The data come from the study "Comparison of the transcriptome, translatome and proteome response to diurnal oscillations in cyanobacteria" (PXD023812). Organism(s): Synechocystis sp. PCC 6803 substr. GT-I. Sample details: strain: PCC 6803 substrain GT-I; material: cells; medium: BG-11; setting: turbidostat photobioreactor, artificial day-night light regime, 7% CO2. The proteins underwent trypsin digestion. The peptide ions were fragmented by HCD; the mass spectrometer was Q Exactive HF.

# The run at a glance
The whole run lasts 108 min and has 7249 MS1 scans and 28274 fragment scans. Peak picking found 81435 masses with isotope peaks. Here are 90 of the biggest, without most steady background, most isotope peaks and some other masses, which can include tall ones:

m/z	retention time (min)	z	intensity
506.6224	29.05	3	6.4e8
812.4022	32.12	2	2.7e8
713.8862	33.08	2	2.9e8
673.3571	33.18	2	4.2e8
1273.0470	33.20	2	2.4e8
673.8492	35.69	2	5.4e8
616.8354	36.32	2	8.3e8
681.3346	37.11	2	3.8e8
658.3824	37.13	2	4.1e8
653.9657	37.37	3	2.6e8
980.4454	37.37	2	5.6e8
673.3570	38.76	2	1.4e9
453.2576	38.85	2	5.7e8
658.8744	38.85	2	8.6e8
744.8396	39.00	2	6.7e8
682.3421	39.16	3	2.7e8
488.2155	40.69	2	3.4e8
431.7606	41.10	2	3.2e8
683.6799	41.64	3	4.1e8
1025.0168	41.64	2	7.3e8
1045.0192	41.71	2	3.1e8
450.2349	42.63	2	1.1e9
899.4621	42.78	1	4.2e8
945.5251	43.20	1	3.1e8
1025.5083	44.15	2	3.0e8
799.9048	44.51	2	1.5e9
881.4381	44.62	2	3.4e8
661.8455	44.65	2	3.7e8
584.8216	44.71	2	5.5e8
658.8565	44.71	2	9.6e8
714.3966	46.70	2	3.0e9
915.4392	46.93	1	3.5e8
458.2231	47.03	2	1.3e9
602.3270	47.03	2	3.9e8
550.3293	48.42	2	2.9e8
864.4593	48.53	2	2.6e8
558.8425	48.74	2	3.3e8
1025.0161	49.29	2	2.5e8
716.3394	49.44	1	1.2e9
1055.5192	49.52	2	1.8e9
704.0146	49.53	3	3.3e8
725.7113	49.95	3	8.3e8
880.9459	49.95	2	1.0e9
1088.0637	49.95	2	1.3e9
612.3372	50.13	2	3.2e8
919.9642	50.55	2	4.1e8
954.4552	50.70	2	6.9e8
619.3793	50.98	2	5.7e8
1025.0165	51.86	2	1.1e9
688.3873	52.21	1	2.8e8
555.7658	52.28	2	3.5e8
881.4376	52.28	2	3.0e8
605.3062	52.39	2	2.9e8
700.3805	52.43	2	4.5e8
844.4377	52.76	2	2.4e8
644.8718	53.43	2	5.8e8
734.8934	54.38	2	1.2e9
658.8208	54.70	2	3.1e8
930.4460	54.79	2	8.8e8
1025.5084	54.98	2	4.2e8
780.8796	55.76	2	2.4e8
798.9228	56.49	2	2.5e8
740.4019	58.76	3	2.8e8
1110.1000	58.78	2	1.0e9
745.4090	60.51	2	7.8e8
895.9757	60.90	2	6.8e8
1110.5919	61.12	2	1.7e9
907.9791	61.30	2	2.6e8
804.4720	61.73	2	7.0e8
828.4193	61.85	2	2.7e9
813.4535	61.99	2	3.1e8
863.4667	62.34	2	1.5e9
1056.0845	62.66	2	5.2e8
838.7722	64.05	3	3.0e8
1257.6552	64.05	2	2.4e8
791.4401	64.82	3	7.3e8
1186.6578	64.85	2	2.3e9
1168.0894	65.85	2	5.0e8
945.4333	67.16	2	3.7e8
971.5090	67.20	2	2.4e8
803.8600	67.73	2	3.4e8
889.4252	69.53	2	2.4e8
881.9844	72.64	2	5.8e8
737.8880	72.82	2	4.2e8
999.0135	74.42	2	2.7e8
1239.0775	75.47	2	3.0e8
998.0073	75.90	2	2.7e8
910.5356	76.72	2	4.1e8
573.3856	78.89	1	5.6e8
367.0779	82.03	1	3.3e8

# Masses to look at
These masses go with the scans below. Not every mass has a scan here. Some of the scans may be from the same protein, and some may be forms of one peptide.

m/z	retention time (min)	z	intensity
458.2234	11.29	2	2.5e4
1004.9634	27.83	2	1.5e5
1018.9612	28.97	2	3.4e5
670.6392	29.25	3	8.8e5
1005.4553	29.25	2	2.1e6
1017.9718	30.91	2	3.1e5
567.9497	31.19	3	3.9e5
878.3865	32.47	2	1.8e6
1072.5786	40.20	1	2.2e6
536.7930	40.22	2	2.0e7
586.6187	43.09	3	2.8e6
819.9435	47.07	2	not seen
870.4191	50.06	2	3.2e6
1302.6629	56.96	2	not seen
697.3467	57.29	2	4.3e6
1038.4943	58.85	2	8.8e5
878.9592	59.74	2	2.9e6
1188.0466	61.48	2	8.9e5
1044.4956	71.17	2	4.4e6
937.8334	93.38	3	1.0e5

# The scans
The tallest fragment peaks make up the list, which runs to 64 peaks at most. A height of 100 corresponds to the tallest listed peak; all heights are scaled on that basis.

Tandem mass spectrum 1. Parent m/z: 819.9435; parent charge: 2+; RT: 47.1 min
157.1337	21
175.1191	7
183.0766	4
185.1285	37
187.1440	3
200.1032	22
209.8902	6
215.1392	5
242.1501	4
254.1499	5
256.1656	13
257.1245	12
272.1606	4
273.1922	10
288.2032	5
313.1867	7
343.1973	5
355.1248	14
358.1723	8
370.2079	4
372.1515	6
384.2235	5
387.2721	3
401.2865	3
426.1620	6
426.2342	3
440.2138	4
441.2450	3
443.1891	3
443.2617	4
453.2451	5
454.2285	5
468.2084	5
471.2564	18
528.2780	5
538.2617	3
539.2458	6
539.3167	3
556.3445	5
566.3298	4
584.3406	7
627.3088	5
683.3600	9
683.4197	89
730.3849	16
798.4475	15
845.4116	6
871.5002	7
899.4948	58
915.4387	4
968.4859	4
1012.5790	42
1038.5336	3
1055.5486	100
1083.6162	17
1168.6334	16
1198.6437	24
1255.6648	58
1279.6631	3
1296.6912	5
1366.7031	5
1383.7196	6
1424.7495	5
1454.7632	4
Top candidate: ITGAQLPLDGGNDRVI
Reliability: 0.99
Peak annotations: [(1055.55, "y10"), (471.26, "b5"), (1168.63, "y11"), (730.38, "y7"), (257.12, "internal-GAQ"), (358.17, "internal-TGAQ"), (584.34, "b6"), (313.19, "internal-AQL"), (845.41, "y8"), (1296.69, "y12"), (453.25, "b5-H2O"), (528.28, "y10^2"), (454.23, "b5-NH3"), (343.20, "b4"), (1424.75, "y14"), (215.14, "b2"), (254.15, "b3-H2O"), (556.34, "a6"), (440.21, "internal-PLDGG"), (370.21, "internal-GAQL"), (272.16, "b3"), (443.26, "a5"), (566.33, "b6-H2O"), (187.14, "a2"), (1279.66, "y12-NH3"), (387.27, "y3")]

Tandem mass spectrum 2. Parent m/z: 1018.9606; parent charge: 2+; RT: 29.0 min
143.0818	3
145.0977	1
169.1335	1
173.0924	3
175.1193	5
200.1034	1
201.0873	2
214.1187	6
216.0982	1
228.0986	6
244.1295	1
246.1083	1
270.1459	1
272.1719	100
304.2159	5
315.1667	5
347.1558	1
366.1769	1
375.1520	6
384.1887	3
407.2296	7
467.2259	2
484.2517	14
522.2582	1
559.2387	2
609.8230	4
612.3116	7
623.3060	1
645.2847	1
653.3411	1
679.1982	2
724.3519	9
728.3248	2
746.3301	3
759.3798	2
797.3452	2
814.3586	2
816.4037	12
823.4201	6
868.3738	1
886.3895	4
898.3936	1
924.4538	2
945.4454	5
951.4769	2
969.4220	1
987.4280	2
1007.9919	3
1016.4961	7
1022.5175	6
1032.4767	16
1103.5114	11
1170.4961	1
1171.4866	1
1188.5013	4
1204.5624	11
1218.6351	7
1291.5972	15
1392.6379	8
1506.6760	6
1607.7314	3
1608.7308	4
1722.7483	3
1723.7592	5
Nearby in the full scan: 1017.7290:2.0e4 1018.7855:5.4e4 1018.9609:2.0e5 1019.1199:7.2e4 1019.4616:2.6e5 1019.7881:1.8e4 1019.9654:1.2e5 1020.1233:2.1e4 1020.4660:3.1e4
Top candidate: AAATS[+27.9949]TNTSTASEGFQPDPR
Reliability: 0.50
Close rivals: AAATST[+27.9949]NTSTASEGFQPDPR, probability 0.40
Peak annotations (best match): [(272.17, "y2"), (1032.48, "y9"), (1291.60, "y12"), (484.25, "y4"), (816.40, "y7"), (1204.56, "y11"), (1103.51, "y10"), (1392.64, "y13"), (612.31, "y5"), (1506.68, "y14"), (214.12, "b3"), (945.45, "y8"), (1723.76, "y16 isotope"), (315.17, "b4"), (175.12, "y1"), (1608.73, "y15 isotope"), (746.33, "b8"), (143.08, "b2"), (1607.73, "y15"), (1722.75, "y16"), (173.09, "internal-AT"), (467.23, "y4-NH3"), (759.38, "y6"), (728.32, "b8-H2O"), (244.13, "internal-AAT"), (216.10, "internal-TN"), (145.10, "internal-AT-CO"), (645.28, "b7"), (347.16, "internal-STAS")]

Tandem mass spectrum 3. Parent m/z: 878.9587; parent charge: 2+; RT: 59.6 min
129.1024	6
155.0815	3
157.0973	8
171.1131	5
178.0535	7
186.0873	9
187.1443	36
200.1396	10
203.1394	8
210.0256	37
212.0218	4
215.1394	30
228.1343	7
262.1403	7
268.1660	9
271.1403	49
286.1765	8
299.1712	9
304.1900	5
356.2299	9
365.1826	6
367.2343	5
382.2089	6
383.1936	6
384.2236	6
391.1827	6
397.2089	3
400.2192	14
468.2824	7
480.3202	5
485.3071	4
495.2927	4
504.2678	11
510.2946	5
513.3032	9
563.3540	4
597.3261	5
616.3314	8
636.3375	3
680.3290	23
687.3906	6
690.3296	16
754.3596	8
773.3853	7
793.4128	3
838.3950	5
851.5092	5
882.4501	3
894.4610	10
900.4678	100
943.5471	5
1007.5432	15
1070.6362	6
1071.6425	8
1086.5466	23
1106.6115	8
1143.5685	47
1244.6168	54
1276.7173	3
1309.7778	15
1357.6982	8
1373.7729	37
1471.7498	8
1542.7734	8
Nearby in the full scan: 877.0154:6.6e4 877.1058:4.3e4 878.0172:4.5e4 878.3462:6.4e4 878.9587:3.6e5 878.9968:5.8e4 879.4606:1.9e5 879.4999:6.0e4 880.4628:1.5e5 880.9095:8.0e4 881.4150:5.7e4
Top candidate: TLANLTGWPLGEIEDK
Reliability: 0.99
Peak annotations: [(900.47, "y8"), (1244.62, "y11"), (1143.57, "y10"), (187.14, "a2"), (215.14, "b2"), (1086.55, "y9"), (690.33, "y6"), (400.22, "b4"), (504.27, "y4"), (200.14, "internal-NL-CO"), (513.30, "b5"), (299.17, "internal-LAN"), (186.09, "internal-AN"), (268.17, "b3-H2O"), (1471.75, "y13"), (1542.77, "y14"), (286.18, "b3"), (1357.70, "y12"), (262.14, "y2"), (228.13, "internal-NL"), (391.18, "y3"), (129.10, "y1-H2O"), (382.21, "b4-H2O"), (383.19, "b4-NH3"), (597.33, "b6-NH3"), (510.29, "internal-PLGEI"), (171.11, "internal-LG"), (495.29, "b5-H2O"), (485.31, "a5"), (882.45, "y8-H2O"), (397.21, "internal-PLGE")]

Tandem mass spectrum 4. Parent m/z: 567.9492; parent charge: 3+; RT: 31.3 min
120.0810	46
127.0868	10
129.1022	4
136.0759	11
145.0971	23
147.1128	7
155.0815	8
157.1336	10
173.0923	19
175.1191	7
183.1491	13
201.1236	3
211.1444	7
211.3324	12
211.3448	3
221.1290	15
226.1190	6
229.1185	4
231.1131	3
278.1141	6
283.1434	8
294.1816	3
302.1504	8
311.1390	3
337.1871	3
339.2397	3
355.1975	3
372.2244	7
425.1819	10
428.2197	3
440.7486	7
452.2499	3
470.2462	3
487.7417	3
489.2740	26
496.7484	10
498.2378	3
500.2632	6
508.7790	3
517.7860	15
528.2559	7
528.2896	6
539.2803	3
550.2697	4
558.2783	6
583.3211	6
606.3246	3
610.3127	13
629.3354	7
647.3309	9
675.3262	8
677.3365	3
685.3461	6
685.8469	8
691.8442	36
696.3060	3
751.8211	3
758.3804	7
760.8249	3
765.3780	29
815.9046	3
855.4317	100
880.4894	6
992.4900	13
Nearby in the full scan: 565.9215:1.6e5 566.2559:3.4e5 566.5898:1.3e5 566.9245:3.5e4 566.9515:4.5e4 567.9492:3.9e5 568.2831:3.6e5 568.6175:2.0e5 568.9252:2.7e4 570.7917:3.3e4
Top candidate: ATFYNLHPETPQQR
Reliability: 0.99
Peak annotations: [(855.43, "y7"), (120.08, "imm. F"), (691.84, "y11^2"), (765.38, "y12^2"), (145.10, "a2"), (173.09, "b2"), (992.49, "y8"), (610.31, "y10^2"), (136.08, "imm. Y"), (496.75, "y8^2"), (425.18, "internal-FYN"), (155.08, "b2-H2O"), (283.14, "internal-FY-CO"), (302.15, "b3-H2O"), (629.34, "y5"), (758.38, "y6"), (528.26, "b9-H2O^2"), (175.12, "y1"), (528.29, "y4"), (278.11, "internal-YN"), (226.12, "internal-PQ"), (428.22, "y7^2"), (311.14, "internal-FY"), (487.74, "y8-H2O^2"), (815.90, "y13^2")]

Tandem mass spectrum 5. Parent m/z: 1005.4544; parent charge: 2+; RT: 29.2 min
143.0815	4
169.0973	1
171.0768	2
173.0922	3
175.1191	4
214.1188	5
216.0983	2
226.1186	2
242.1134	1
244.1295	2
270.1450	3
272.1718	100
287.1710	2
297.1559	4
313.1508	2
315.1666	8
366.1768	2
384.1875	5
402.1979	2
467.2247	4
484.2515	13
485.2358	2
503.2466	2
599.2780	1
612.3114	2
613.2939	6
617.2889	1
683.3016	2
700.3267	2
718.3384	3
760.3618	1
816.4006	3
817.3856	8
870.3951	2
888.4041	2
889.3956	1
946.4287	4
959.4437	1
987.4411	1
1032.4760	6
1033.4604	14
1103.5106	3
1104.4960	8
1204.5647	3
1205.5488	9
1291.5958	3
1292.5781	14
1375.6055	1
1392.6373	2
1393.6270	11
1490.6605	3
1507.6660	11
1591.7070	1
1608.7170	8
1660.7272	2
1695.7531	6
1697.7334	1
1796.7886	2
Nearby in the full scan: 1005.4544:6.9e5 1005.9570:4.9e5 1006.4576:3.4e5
Top candidate: AAATSTNTSTASEGFQ[+0.9840]PDPR
Reliability: 0.98
Peak annotations: [(272.17, "y2"), (1292.58, "y12"), (1033.46, "y9"), (484.25, "y4"), (1507.67, "y14"), (1393.63, "y13"), (1205.55, "y11"), (1104.50, "y10"), (315.17, "b4"), (817.39, "y7"), (1608.72, "y15"), (1695.75, "y16"), (613.29, "y5"), (384.19, "b5-H2O"), (214.12, "b3"), (946.43, "y8"), (143.08, "b2"), (467.22, "y4-NH3"), (175.12, "y1"), (297.16, "b4-H2O"), (718.34, "b8"), (173.09, "internal-AT"), (485.24, "b6-H2O"), (287.17, "a4"), (226.12, "internal-AAT-H2O"), (700.33, "b8-H2O"), (1796.79, "y17"), (402.20, "b5"), (244.13, "internal-AAT"), (216.10, "internal-TN"), (888.40, "b10-H2O"), (503.25, "b6"), (889.40, "b10-NH3"), (599.28, "b7-H2O"), (760.36, "y6"), (617.29, "b7"), (959.44, "b11-H2O"), (1375.61, "y13-H2O")]

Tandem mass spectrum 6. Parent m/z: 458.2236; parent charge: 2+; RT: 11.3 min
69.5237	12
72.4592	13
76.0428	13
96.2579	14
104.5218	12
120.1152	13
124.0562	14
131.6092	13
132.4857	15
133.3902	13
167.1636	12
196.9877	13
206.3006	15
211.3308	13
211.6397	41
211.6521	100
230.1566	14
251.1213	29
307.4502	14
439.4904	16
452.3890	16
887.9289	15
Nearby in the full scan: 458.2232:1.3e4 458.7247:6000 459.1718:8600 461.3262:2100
Top candidate: unidentified

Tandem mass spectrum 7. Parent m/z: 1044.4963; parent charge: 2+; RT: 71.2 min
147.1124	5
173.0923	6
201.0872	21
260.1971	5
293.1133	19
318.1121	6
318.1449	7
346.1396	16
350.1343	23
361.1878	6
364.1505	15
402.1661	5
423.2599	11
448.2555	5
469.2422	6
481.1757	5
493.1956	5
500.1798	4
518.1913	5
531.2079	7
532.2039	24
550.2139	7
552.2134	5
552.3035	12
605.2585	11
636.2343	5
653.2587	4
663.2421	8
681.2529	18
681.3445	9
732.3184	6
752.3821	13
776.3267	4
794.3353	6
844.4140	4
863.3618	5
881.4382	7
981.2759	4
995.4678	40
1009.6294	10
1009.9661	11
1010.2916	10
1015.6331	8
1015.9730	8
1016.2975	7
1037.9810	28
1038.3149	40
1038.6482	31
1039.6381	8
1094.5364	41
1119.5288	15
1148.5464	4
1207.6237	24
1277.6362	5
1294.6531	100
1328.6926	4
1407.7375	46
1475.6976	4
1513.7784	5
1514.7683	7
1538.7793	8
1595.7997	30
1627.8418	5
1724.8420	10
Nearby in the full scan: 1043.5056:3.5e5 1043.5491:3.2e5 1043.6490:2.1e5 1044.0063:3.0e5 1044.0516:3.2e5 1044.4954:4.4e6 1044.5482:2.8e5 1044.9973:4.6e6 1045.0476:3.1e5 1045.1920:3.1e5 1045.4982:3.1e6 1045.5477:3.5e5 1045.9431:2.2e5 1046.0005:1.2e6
Top candidate: EAYEGMISLVNEAEEYLK
Reliability: 0.99
Peak annotations: [(1294.65, "y11"), (1407.74, "y12"), (1094.54, "y9"), (995.47, "y8"), (1595.80, "y14"), (532.20, "b5-H2O"), (1207.62, "y10"), (350.13, "internal-YEG"), (201.09, "b2"), (293.11, "internal-YE"), (681.25, "b6"), (346.14, "b3-H2O"), (364.15, "b3"), (752.38, "y6"), (552.30, "y4"), (423.26, "y3"), (1724.84, "y15"), (681.34, "y5"), (1538.78, "y13"), (663.24, "b6-H2O"), (550.21, "b5"), (318.11, "internal-EGM"), (794.34, "b7"), (173.09, "a2"), (147.11, "y1"), (260.20, "y2"), (1277.64, "y11-NH3"), (493.20, "b4"), (863.36, "b8-H2O"), (481.18, "internal-YEGM"), (653.26, "a6"), (776.33, "b7-H2O")]

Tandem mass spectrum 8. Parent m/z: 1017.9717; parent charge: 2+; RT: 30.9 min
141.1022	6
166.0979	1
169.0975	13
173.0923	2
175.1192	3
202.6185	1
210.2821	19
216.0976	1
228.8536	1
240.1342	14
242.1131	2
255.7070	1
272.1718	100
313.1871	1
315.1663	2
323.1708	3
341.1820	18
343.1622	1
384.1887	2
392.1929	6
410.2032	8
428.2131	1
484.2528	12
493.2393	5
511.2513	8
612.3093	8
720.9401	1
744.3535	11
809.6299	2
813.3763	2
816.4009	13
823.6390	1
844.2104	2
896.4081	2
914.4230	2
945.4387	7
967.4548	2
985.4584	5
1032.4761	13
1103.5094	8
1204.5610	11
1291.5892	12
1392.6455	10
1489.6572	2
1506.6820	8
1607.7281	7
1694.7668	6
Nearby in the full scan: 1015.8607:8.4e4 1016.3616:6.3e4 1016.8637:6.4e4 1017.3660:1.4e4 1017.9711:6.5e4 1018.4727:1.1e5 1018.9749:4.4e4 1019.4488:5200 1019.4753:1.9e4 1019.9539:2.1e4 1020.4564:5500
Against scan 5, this peptide measures about 25.03 Da heavier. The peaks in common include that scan's y1, y2 and y4.
Top candidate: [+26.0157]-AAATSTNTSTASEGFQPDPR
Reliability: 0.80
Peak annotations: [(272.17, "y2"), (341.18, "b4"), (240.13, "b3"), (1032.48, "y9"), (169.10, "b2"), (816.40, "y7"), (1291.59, "y12"), (484.25, "y4"), (744.35, "b8"), (1204.56, "y11"), (1392.65, "y13"), (410.20, "b5-H2O"), (612.31, "y5"), (1506.68, "y14"), (1103.51, "y10"), (511.25, "b6-H2O"), (1607.73, "y15"), (945.44, "y8"), (1694.77, "y16"), (141.10, "a2"), (985.46, "b11-H2O"), (323.17, "b4-H2O"), (175.12, "y1"), (813.38, "b9-H2O"), (1489.66, "y14-NH3"), (914.42, "b10-H2O"), (173.09, "internal-AT"), (313.19, "a4"), (428.21, "b5"), (216.10, "internal-TN")]

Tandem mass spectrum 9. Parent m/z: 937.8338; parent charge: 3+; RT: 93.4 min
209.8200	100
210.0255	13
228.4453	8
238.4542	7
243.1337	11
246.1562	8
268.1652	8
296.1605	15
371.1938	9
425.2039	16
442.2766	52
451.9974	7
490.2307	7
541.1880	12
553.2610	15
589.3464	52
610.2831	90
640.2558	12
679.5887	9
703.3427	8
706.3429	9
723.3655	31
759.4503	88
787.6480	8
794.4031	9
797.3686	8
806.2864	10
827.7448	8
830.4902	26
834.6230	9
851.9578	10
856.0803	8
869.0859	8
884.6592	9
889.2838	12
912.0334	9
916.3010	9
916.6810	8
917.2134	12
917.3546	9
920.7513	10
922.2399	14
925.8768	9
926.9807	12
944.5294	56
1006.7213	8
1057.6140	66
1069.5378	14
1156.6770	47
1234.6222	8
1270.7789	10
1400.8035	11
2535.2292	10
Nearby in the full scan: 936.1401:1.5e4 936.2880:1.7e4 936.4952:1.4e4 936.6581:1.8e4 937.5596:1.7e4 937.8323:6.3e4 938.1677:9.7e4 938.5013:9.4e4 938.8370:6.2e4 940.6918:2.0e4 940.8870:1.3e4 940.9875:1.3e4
Top candidate: [-17.0265]-QALEQGIAQFGGLDMLVLNAGIFPVAR
Reliability: 0.99
Peak annotations: [(610.28, "b6"), (759.45, "y7"), (1057.61, "y10"), (944.53, "y9"), (589.35, "y5"), (442.28, "y4"), (1156.68, "y11"), (723.37, "b7"), (830.49, "y8"), (425.20, "b4"), (296.16, "b3"), (553.26, "b5"), (1069.54, "b10"), (243.13, "internal-LE"), (1400.80, "y13"), (794.40, "b8"), (371.19, "internal-LEQ"), (706.34, "b7-NH3"), (268.17, "a3"), (246.16, "y2")]

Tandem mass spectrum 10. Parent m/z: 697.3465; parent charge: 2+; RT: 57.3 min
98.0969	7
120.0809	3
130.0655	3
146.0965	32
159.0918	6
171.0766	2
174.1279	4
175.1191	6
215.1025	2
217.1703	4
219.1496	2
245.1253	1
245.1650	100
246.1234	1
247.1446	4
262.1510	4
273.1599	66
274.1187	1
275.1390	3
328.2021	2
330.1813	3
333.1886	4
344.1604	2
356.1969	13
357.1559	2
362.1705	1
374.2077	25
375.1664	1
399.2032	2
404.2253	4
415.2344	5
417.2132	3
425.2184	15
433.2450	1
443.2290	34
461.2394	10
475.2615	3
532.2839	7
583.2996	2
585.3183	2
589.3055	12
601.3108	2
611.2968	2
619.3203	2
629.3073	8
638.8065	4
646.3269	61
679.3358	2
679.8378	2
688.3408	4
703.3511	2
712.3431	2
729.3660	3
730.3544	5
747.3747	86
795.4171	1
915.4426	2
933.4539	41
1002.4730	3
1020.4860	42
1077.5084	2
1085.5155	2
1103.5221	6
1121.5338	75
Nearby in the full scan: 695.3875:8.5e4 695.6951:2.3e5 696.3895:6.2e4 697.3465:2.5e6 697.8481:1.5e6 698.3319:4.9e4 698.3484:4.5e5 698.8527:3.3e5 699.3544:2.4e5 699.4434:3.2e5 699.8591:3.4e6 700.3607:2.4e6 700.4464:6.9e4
Top candidate: unidentified

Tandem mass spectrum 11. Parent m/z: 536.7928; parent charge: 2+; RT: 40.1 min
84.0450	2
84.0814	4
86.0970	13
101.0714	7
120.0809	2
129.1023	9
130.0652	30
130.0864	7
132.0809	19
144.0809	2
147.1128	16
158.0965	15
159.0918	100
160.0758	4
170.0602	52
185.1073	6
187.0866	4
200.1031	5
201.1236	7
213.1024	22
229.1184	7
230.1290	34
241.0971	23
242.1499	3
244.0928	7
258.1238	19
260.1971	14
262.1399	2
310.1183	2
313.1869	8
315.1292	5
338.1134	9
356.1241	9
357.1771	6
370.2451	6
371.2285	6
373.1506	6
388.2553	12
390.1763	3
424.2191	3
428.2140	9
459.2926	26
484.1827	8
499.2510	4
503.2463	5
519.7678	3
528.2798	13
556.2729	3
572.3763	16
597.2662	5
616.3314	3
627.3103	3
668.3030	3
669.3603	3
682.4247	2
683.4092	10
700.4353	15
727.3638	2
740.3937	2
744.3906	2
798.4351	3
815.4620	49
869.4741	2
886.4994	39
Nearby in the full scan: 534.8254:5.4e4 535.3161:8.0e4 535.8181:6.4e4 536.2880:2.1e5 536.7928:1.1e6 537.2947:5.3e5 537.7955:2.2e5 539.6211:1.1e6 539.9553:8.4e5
Top candidate: WADQLAQLK
Reliability: 0.99
Peak annotations: [(159.09, "imm. W"), (815.46, "y7"), (886.50, "y8"), (230.13, "a2"), (459.29, "y4"), (258.12, "b2"), (147.11, "y1"), (572.38, "y5"), (700.44, "y6"), (260.20, "y2"), (528.28, "parent-NH3^2"), (86.10, "imm. L/I"), (388.26, "y3"), (683.41, "y6-NH3"), (428.21, "internal-ADQL"), (129.10, "y1-H2O"), (484.18, "b4-NH3"), (313.19, "internal-QLA"), (244.09, "internal-DQ"), (130.09, "y1-NH3"), (101.07, "imm. Q"), (373.15, "b3"), (371.23, "y3-NH3"), (357.18, "internal-DQL"), (370.25, "y3-H2O"), (597.27, "b5-NH3"), (200.10, "internal-AQ"), (315.13, "internal-ADQ"), (84.08, "imm. K-NH3"), (798.44, "y7-NH3"), (668.30, "b6-NH3"), (242.15, "internal-QL"), (869.47, "y8-NH3"), (84.05, "imm. Q-NH3")]

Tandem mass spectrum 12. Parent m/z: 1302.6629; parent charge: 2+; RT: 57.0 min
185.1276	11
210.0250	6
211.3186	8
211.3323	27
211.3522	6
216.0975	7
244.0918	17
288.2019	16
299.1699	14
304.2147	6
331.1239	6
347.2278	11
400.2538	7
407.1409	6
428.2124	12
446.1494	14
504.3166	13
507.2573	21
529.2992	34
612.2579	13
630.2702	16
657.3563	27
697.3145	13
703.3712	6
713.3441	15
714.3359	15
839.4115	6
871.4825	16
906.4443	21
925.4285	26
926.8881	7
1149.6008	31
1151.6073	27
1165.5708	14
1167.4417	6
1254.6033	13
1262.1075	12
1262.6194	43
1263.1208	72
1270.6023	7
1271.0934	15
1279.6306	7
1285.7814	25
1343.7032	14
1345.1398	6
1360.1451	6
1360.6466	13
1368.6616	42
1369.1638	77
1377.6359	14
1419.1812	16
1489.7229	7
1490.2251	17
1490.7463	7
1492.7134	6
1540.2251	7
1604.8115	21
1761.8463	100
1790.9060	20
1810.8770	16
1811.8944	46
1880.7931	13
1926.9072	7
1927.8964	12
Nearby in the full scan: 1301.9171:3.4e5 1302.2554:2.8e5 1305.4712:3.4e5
Top candidate: VGGTEADALSVNFGNSTITLGAPVGEK
Reliability: 0.90
Peak annotations: [(529.30, "y5"), (657.36, "y7"), (1604.81, "y16"), (1790.91, "y18"), (871.48, "y9"), (630.27, "b7"), (1343.70, "y14"), (612.26, "b7-H2O"), (1490.75, "y15")]

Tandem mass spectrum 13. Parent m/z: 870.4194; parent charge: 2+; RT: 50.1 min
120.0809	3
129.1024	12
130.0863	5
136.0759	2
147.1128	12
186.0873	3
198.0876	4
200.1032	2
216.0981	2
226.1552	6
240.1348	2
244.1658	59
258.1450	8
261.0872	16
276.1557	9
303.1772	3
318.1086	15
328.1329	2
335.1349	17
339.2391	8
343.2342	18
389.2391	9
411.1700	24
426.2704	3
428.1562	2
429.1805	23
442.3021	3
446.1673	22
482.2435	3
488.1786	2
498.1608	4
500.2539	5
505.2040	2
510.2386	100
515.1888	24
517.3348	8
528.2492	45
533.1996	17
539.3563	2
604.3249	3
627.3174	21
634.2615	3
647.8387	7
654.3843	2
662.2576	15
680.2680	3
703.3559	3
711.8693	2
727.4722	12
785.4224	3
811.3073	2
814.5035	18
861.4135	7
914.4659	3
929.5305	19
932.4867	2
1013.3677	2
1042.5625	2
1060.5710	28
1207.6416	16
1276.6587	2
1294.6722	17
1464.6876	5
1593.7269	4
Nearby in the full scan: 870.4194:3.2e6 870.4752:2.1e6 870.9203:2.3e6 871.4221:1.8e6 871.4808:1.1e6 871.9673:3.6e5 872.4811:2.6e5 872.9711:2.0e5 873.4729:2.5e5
Top candidate: YN[-17.0265]GQSFMDSPLKIEK
Reliability: 0.70
Peak annotations: [(1060.57, "y9"), (515.19, "b5-H2O"), (446.17, "b4"), (929.53, "y8"), (814.50, "y7"), (533.20, "b5"), (1294.67, "y11"), (1207.64, "y10"), (261.09, "b2"), (318.11, "b3"), (662.26, "b6-H2O"), (727.47, "y6"), (147.11, "y1"), (129.10, "y1-H2O"), (389.24, "y3"), (276.16, "y2"), (339.24, "internal-PLK"), (258.15, "y2-H2O"), (517.33, "y4"), (861.41, "parent-H2O^2"), (647.84, "y11^2"), (1464.69, "b13"), (130.09, "y1-NH3"), (198.09, "internal-QS-H2O"), (1593.73, "b14"), (186.09, "internal-GQ"), (703.36, "y12-NH3^2"), (680.27, "b6"), (426.27, "internal-SPLK"), (120.08, "imm. F"), (604.32, "y10^2"), (428.16, "b4-H2O"), (136.08, "imm. Y"), (505.20, "a5"), (811.31, "b7"), (1042.56, "y9-H2O"), (216.10, "internal-QS"), (1276.66, "y11-H2O"), (1013.37, "b9"), (711.87, "y12^2")]

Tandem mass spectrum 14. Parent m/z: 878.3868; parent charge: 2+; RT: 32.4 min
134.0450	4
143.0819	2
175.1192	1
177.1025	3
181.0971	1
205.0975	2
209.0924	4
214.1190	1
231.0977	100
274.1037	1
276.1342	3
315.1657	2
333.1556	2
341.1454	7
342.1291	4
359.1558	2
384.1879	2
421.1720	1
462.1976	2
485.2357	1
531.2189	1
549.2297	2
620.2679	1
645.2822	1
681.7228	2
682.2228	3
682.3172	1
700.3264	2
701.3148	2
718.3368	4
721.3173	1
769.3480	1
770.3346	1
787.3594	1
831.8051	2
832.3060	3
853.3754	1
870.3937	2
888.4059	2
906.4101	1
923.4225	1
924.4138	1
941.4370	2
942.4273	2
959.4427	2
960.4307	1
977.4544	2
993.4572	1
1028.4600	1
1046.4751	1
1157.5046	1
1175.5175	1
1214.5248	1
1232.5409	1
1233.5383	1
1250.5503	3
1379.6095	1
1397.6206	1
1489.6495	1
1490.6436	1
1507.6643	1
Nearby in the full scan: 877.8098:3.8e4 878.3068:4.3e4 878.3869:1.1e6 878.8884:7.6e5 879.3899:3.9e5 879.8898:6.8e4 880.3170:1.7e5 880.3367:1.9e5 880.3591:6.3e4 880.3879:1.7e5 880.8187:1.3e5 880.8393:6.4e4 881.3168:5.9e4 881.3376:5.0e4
Compared with scan 5, this peptide measures about 254.14 Da lighter. Recurring here: that scan's b2, b3, b4 and b8. Shifted by that mass: scan 5's y5 to 359.16 (y3 here).
Top candidate: AAATSTNTSTASEGFQPD
Reliability: 0.99
Peak annotations: [(231.10, "y2"), (341.15, "y3-H2O"), (718.34, "b8"), (134.05, "y1"), (342.13, "y3-NH3"), (177.10, "internal-GF-CO"), (276.13, "internal-FQ"), (1250.55, "b14"), (333.16, "internal-GFQ"), (959.44, "b11-H2O"), (888.41, "b10-H2O"), (700.33, "b8-H2O"), (315.17, "b4"), (205.10, "internal-GF"), (359.16, "y3"), (143.08, "b2"), (384.19, "b5-H2O"), (701.31, "b8-NH3"), (462.20, "internal-EGFQ"), (977.45, "b11"), (1175.52, "b13-H2O"), (485.24, "b6-H2O"), (906.41, "b10"), (1507.66, "b16-H2O"), (787.36, "b9-H2O"), (274.10, "internal-SEG"), (1379.61, "b15-H2O"), (1233.54, "b14-H2O isotope"), (214.12, "b3"), (1232.54, "b14-H2O"), (421.17, "internal-SEGF"), (1046.48, "b12-H2O"), (1397.62, "b15"), (960.43, "b11-NH3")]

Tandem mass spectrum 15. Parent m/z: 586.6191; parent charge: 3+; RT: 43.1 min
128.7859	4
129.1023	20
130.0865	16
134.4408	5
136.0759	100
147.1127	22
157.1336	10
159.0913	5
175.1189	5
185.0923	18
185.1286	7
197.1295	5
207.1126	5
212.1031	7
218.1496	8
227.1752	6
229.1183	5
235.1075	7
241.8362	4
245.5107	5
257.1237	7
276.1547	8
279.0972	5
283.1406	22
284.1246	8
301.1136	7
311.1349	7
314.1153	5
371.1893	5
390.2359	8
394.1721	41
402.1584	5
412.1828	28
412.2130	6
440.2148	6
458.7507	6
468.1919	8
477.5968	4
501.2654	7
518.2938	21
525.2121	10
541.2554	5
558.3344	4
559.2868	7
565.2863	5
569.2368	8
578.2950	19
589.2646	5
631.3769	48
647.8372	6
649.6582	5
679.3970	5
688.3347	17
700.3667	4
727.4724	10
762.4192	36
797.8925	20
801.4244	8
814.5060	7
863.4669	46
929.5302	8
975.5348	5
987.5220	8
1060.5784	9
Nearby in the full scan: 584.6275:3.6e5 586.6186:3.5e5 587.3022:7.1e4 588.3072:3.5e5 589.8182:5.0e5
Top candidate: YN[+0.9840]GQSFMDSPLKIEK
Reliability: 0.85
Peak annotations: [(136.08, "imm. Y"), (147.11, "y1"), (129.10, "y1-H2O"), (797.89, "y14^2"), (130.09, "y1-NH3"), (727.47, "y6"), (1060.58, "y9"), (929.53, "y8"), (276.15, "y2"), (301.11, "internal-N[+0.9840]GQ"), (814.51, "y7"), (647.84, "y11^2"), (279.10, "b2")]

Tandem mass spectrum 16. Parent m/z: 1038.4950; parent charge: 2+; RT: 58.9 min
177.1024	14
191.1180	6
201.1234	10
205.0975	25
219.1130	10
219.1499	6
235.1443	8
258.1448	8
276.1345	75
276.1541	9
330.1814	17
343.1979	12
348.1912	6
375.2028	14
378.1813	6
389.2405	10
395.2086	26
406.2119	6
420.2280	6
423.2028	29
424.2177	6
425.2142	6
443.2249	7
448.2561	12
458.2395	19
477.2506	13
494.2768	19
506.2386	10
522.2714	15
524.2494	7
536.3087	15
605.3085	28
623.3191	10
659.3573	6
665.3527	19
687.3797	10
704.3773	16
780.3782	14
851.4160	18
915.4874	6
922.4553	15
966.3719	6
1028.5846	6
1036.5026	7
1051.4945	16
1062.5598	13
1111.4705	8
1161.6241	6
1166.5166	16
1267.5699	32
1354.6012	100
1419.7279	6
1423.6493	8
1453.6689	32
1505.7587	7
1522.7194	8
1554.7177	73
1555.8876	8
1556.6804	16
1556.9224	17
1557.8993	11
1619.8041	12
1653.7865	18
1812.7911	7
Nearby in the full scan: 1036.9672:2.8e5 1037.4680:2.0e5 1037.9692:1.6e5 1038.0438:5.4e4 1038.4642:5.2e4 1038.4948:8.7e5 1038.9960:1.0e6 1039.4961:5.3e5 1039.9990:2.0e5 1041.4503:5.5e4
Top candidate: GFAFVTVSTDEAADEFIEK
Reliability: 0.99
Peak annotations: [(1354.60, "y12"), (276.13, "b3"), (1554.72, "y14"), (1453.67, "y13"), (1267.57, "y11"), (423.20, "b4"), (605.31, "b6-H2O"), (395.21, "a4"), (205.10, "b2"), (494.28, "a5"), (665.35, "y5"), (1653.79, "y15"), (851.42, "y7"), (330.18, "internal-FVT-H2O"), (704.38, "b7-H2O"), (1166.52, "y10"), (1051.49, "y9"), (536.31, "y4"), (522.27, "b5"), (922.46, "y8"), (780.38, "y6"), (177.10, "a2"), (623.32, "b6"), (219.11, "internal-FA"), (389.24, "y3"), (276.15, "y2"), (258.14, "y2-H2O"), (191.12, "internal-FA-CO"), (348.19, "internal-FVT")]
Another precursor seems to contribute: ISAAINSEQVFDIAAQEIR [z=2] - b2 201.12, b4 343.20, y6 687.38, y8 915.49, y9 1062.56, y10 1161.62, y13 1505.76, y14 1619.80

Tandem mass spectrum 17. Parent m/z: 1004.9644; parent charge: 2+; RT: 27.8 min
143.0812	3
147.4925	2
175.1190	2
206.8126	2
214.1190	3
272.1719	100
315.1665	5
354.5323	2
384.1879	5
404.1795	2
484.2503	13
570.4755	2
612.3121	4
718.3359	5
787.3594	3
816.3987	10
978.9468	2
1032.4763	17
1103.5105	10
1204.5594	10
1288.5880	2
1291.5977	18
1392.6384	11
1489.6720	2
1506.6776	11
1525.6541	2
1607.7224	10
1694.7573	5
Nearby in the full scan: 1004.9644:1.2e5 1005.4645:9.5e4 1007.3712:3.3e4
Relative to scan 5, the neutral mass is about 0.98 Da lighter. Recurring here: scan 5's b2, b3, b4, b8, y1, y2 and y4. Shifted by that mass: that scan's y5 to 612.31, y7 to 816.40, y9 to 1032.48, y10 to 1103.51, y11 to 1204.56.
Top candidate: AAATSTNTSTASEGFQPDPR
Reliability: 0.99
Peak annotations: [(272.17, "y2"), (1291.60, "y12"), (1032.48, "y9"), (484.25, "y4"), (1506.68, "y14"), (1392.64, "y13"), (1204.56, "y11"), (816.40, "y7"), (1103.51, "y10"), (1607.72, "y15"), (315.17, "b4"), (1694.76, "y16"), (384.19, "b5-H2O"), (718.34, "b8"), (612.31, "y5"), (214.12, "b3"), (787.36, "b9-H2O"), (143.08, "b2"), (404.18, "internal-TSTN"), (175.12, "y1")]

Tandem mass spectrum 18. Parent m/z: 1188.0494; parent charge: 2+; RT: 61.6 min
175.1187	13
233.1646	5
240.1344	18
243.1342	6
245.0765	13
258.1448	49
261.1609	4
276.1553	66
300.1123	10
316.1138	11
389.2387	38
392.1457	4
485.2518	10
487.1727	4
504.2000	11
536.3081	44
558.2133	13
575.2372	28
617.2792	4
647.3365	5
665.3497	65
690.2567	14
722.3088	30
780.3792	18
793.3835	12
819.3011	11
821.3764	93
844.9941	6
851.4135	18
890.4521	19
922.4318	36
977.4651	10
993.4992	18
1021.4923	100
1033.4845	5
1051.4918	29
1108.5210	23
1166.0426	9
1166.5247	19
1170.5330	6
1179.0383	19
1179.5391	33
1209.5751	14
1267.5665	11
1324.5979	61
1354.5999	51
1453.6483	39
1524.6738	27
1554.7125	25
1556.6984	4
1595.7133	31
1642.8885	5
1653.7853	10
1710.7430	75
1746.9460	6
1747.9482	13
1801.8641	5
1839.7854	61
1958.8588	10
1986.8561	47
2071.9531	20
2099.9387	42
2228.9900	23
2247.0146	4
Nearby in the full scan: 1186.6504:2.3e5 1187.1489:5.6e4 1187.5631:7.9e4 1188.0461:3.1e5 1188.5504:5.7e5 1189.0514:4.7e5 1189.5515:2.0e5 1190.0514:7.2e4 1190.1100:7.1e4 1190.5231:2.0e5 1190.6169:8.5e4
Against scan 16, this peptide measures about 299.11 Da heavier. Recurring here: that scan's y6, y7, y9, y10, y11, y12, y14 and y15. Moved by the same mass: scan 16's b2 to 504.20 (b4 here), b3 to 575.24 (b5 here), b4 to 722.31 (b6 here), b5 to 821.38 (b7 here), b6 to 922.43 (b8 here).
Top candidate: C[+39.9949]RGFAFVTVSTDEAADEFIEK
Reliability: 0.70
Peak annotations: [(1021.49, "b9"), (821.38, "b7"), (1710.74, "b16"), (276.16, "y2"), (665.35, "y5"), (1324.60, "b12"), (1839.79, "b17"), (1354.60, "y12"), (258.14, "y2-H2O"), (1986.86, "b18"), (536.31, "y4"), (2099.94, "b19"), (1453.65, "b13"), (389.24, "y3"), (922.43, "b8"), (1179.54, "parent-NH3^2"), (1595.71, "b15"), (722.31, "b6"), (1051.49, "y9"), (575.24, "b5"), (1524.67, "b14"), (1554.71, "y14"), (1108.52, "b10"), (2228.99, "b20"), (2071.95, "a19"), (1166.52, "y10"), (1179.04, "parent-H2O^2"), (851.41, "y7"), (780.38, "y6"), (993.50, "a9"), (1209.58, "b11"), (558.21, "b5-NH3"), (245.08, "internal-DE"), (793.38, "a7"), (1267.57, "y11"), (316.11, "internal-DEA"), (504.20, "b4"), (300.11, "b2"), (1958.86, "a18"), (1653.79, "y15"), (243.13, "internal-IE"), (233.16, "internal-FI-CO"), (647.34, "y5-H2O"), (1033.48, "y9-H2O"), (261.16, "internal-FI"), (487.17, "b4-NH3"), (392.15, "internal-DEF")]

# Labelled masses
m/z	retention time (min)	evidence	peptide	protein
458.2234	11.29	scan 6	unknown	-
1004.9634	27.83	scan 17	AAATSTNTSTASEGFQPDPR	RNA-binding protein (Q55765)
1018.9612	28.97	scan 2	AAATS[+27.9949]TNTSTASEGFQPDPR (site uncertain)	RNA-binding protein (Q55765)
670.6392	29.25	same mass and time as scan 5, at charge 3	AAATSTNTSTASEGFQ[+0.9840]PDPR	RNA-binding protein (Q55765)
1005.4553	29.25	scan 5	AAATSTNTSTASEGFQ[+0.9840]PDPR	RNA-binding protein (Q55765)
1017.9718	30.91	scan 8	[+26.0157]-AAATSTNTSTASEGFQPDPR (uncertain)	RNA-binding protein (Q55765), if the peptide is right
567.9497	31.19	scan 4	ATFYNLHPETPQQR	Sll0216 protein (P72724)
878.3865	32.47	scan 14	AAATSTNTSTASEGFQPD	RNA-binding protein (Q55765)
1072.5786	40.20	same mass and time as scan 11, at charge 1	WADQLAQLK	RNA-binding protein (Q55765)
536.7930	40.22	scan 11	WADQLAQLK	RNA-binding protein (Q55765)
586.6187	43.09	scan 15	YN[+0.9840]GQSFMDSPLKIEK	RNA-binding protein (Q55765)
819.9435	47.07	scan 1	ITGAQLPLDGGNDRVI	Short-chain alcohol dehydrogenase family (P73359)
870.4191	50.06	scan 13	YN[-17.0265]GQSFMDSPLKIEK (uncertain)	RNA-binding protein (Q55765), if the peptide is right
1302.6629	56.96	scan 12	VGGTEADALSVNFGNSTITLGAPVGEK	Slr2015 protein (P73235)
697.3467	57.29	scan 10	unknown	-
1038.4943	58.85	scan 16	GFAFVTVSTDEAADEFIEK	RNA-binding protein (Q55765)
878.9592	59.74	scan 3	TLANLTGWPLGEIEDK	Slr1173 protein (P74254)
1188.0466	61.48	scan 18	C[+39.9949]RGFAFVTVSTDEAADEFIEK (uncertain)	RNA-binding protein (Q55765), if the peptide is right
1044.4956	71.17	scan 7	EAYEGMISLVNEAEEYLK	Short-chain alcohol dehydrogenase family (P73359)
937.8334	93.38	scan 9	[-17.0265]-QALEQGIAQFGGLDMLVLNAGIFPVAR	Short-chain alcohol dehydrogenase family (P73359)

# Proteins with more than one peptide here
- Scans 1, 7 and 9: 3 peptides of Short-chain alcohol dehydrogenase family (slr1208, P73359). These scans cover residues 204-221, 469-495 and 642-657 of its 657 residues.
- Scans 2, 5, 11, 14, 15, 16 and 17: 5 peptides of RNA-binding protein (slr0193, Q55765). These scans cover residues 46-79 and 116-144 of its 151 residues. Scans 8, 13 and 18 may belong here too.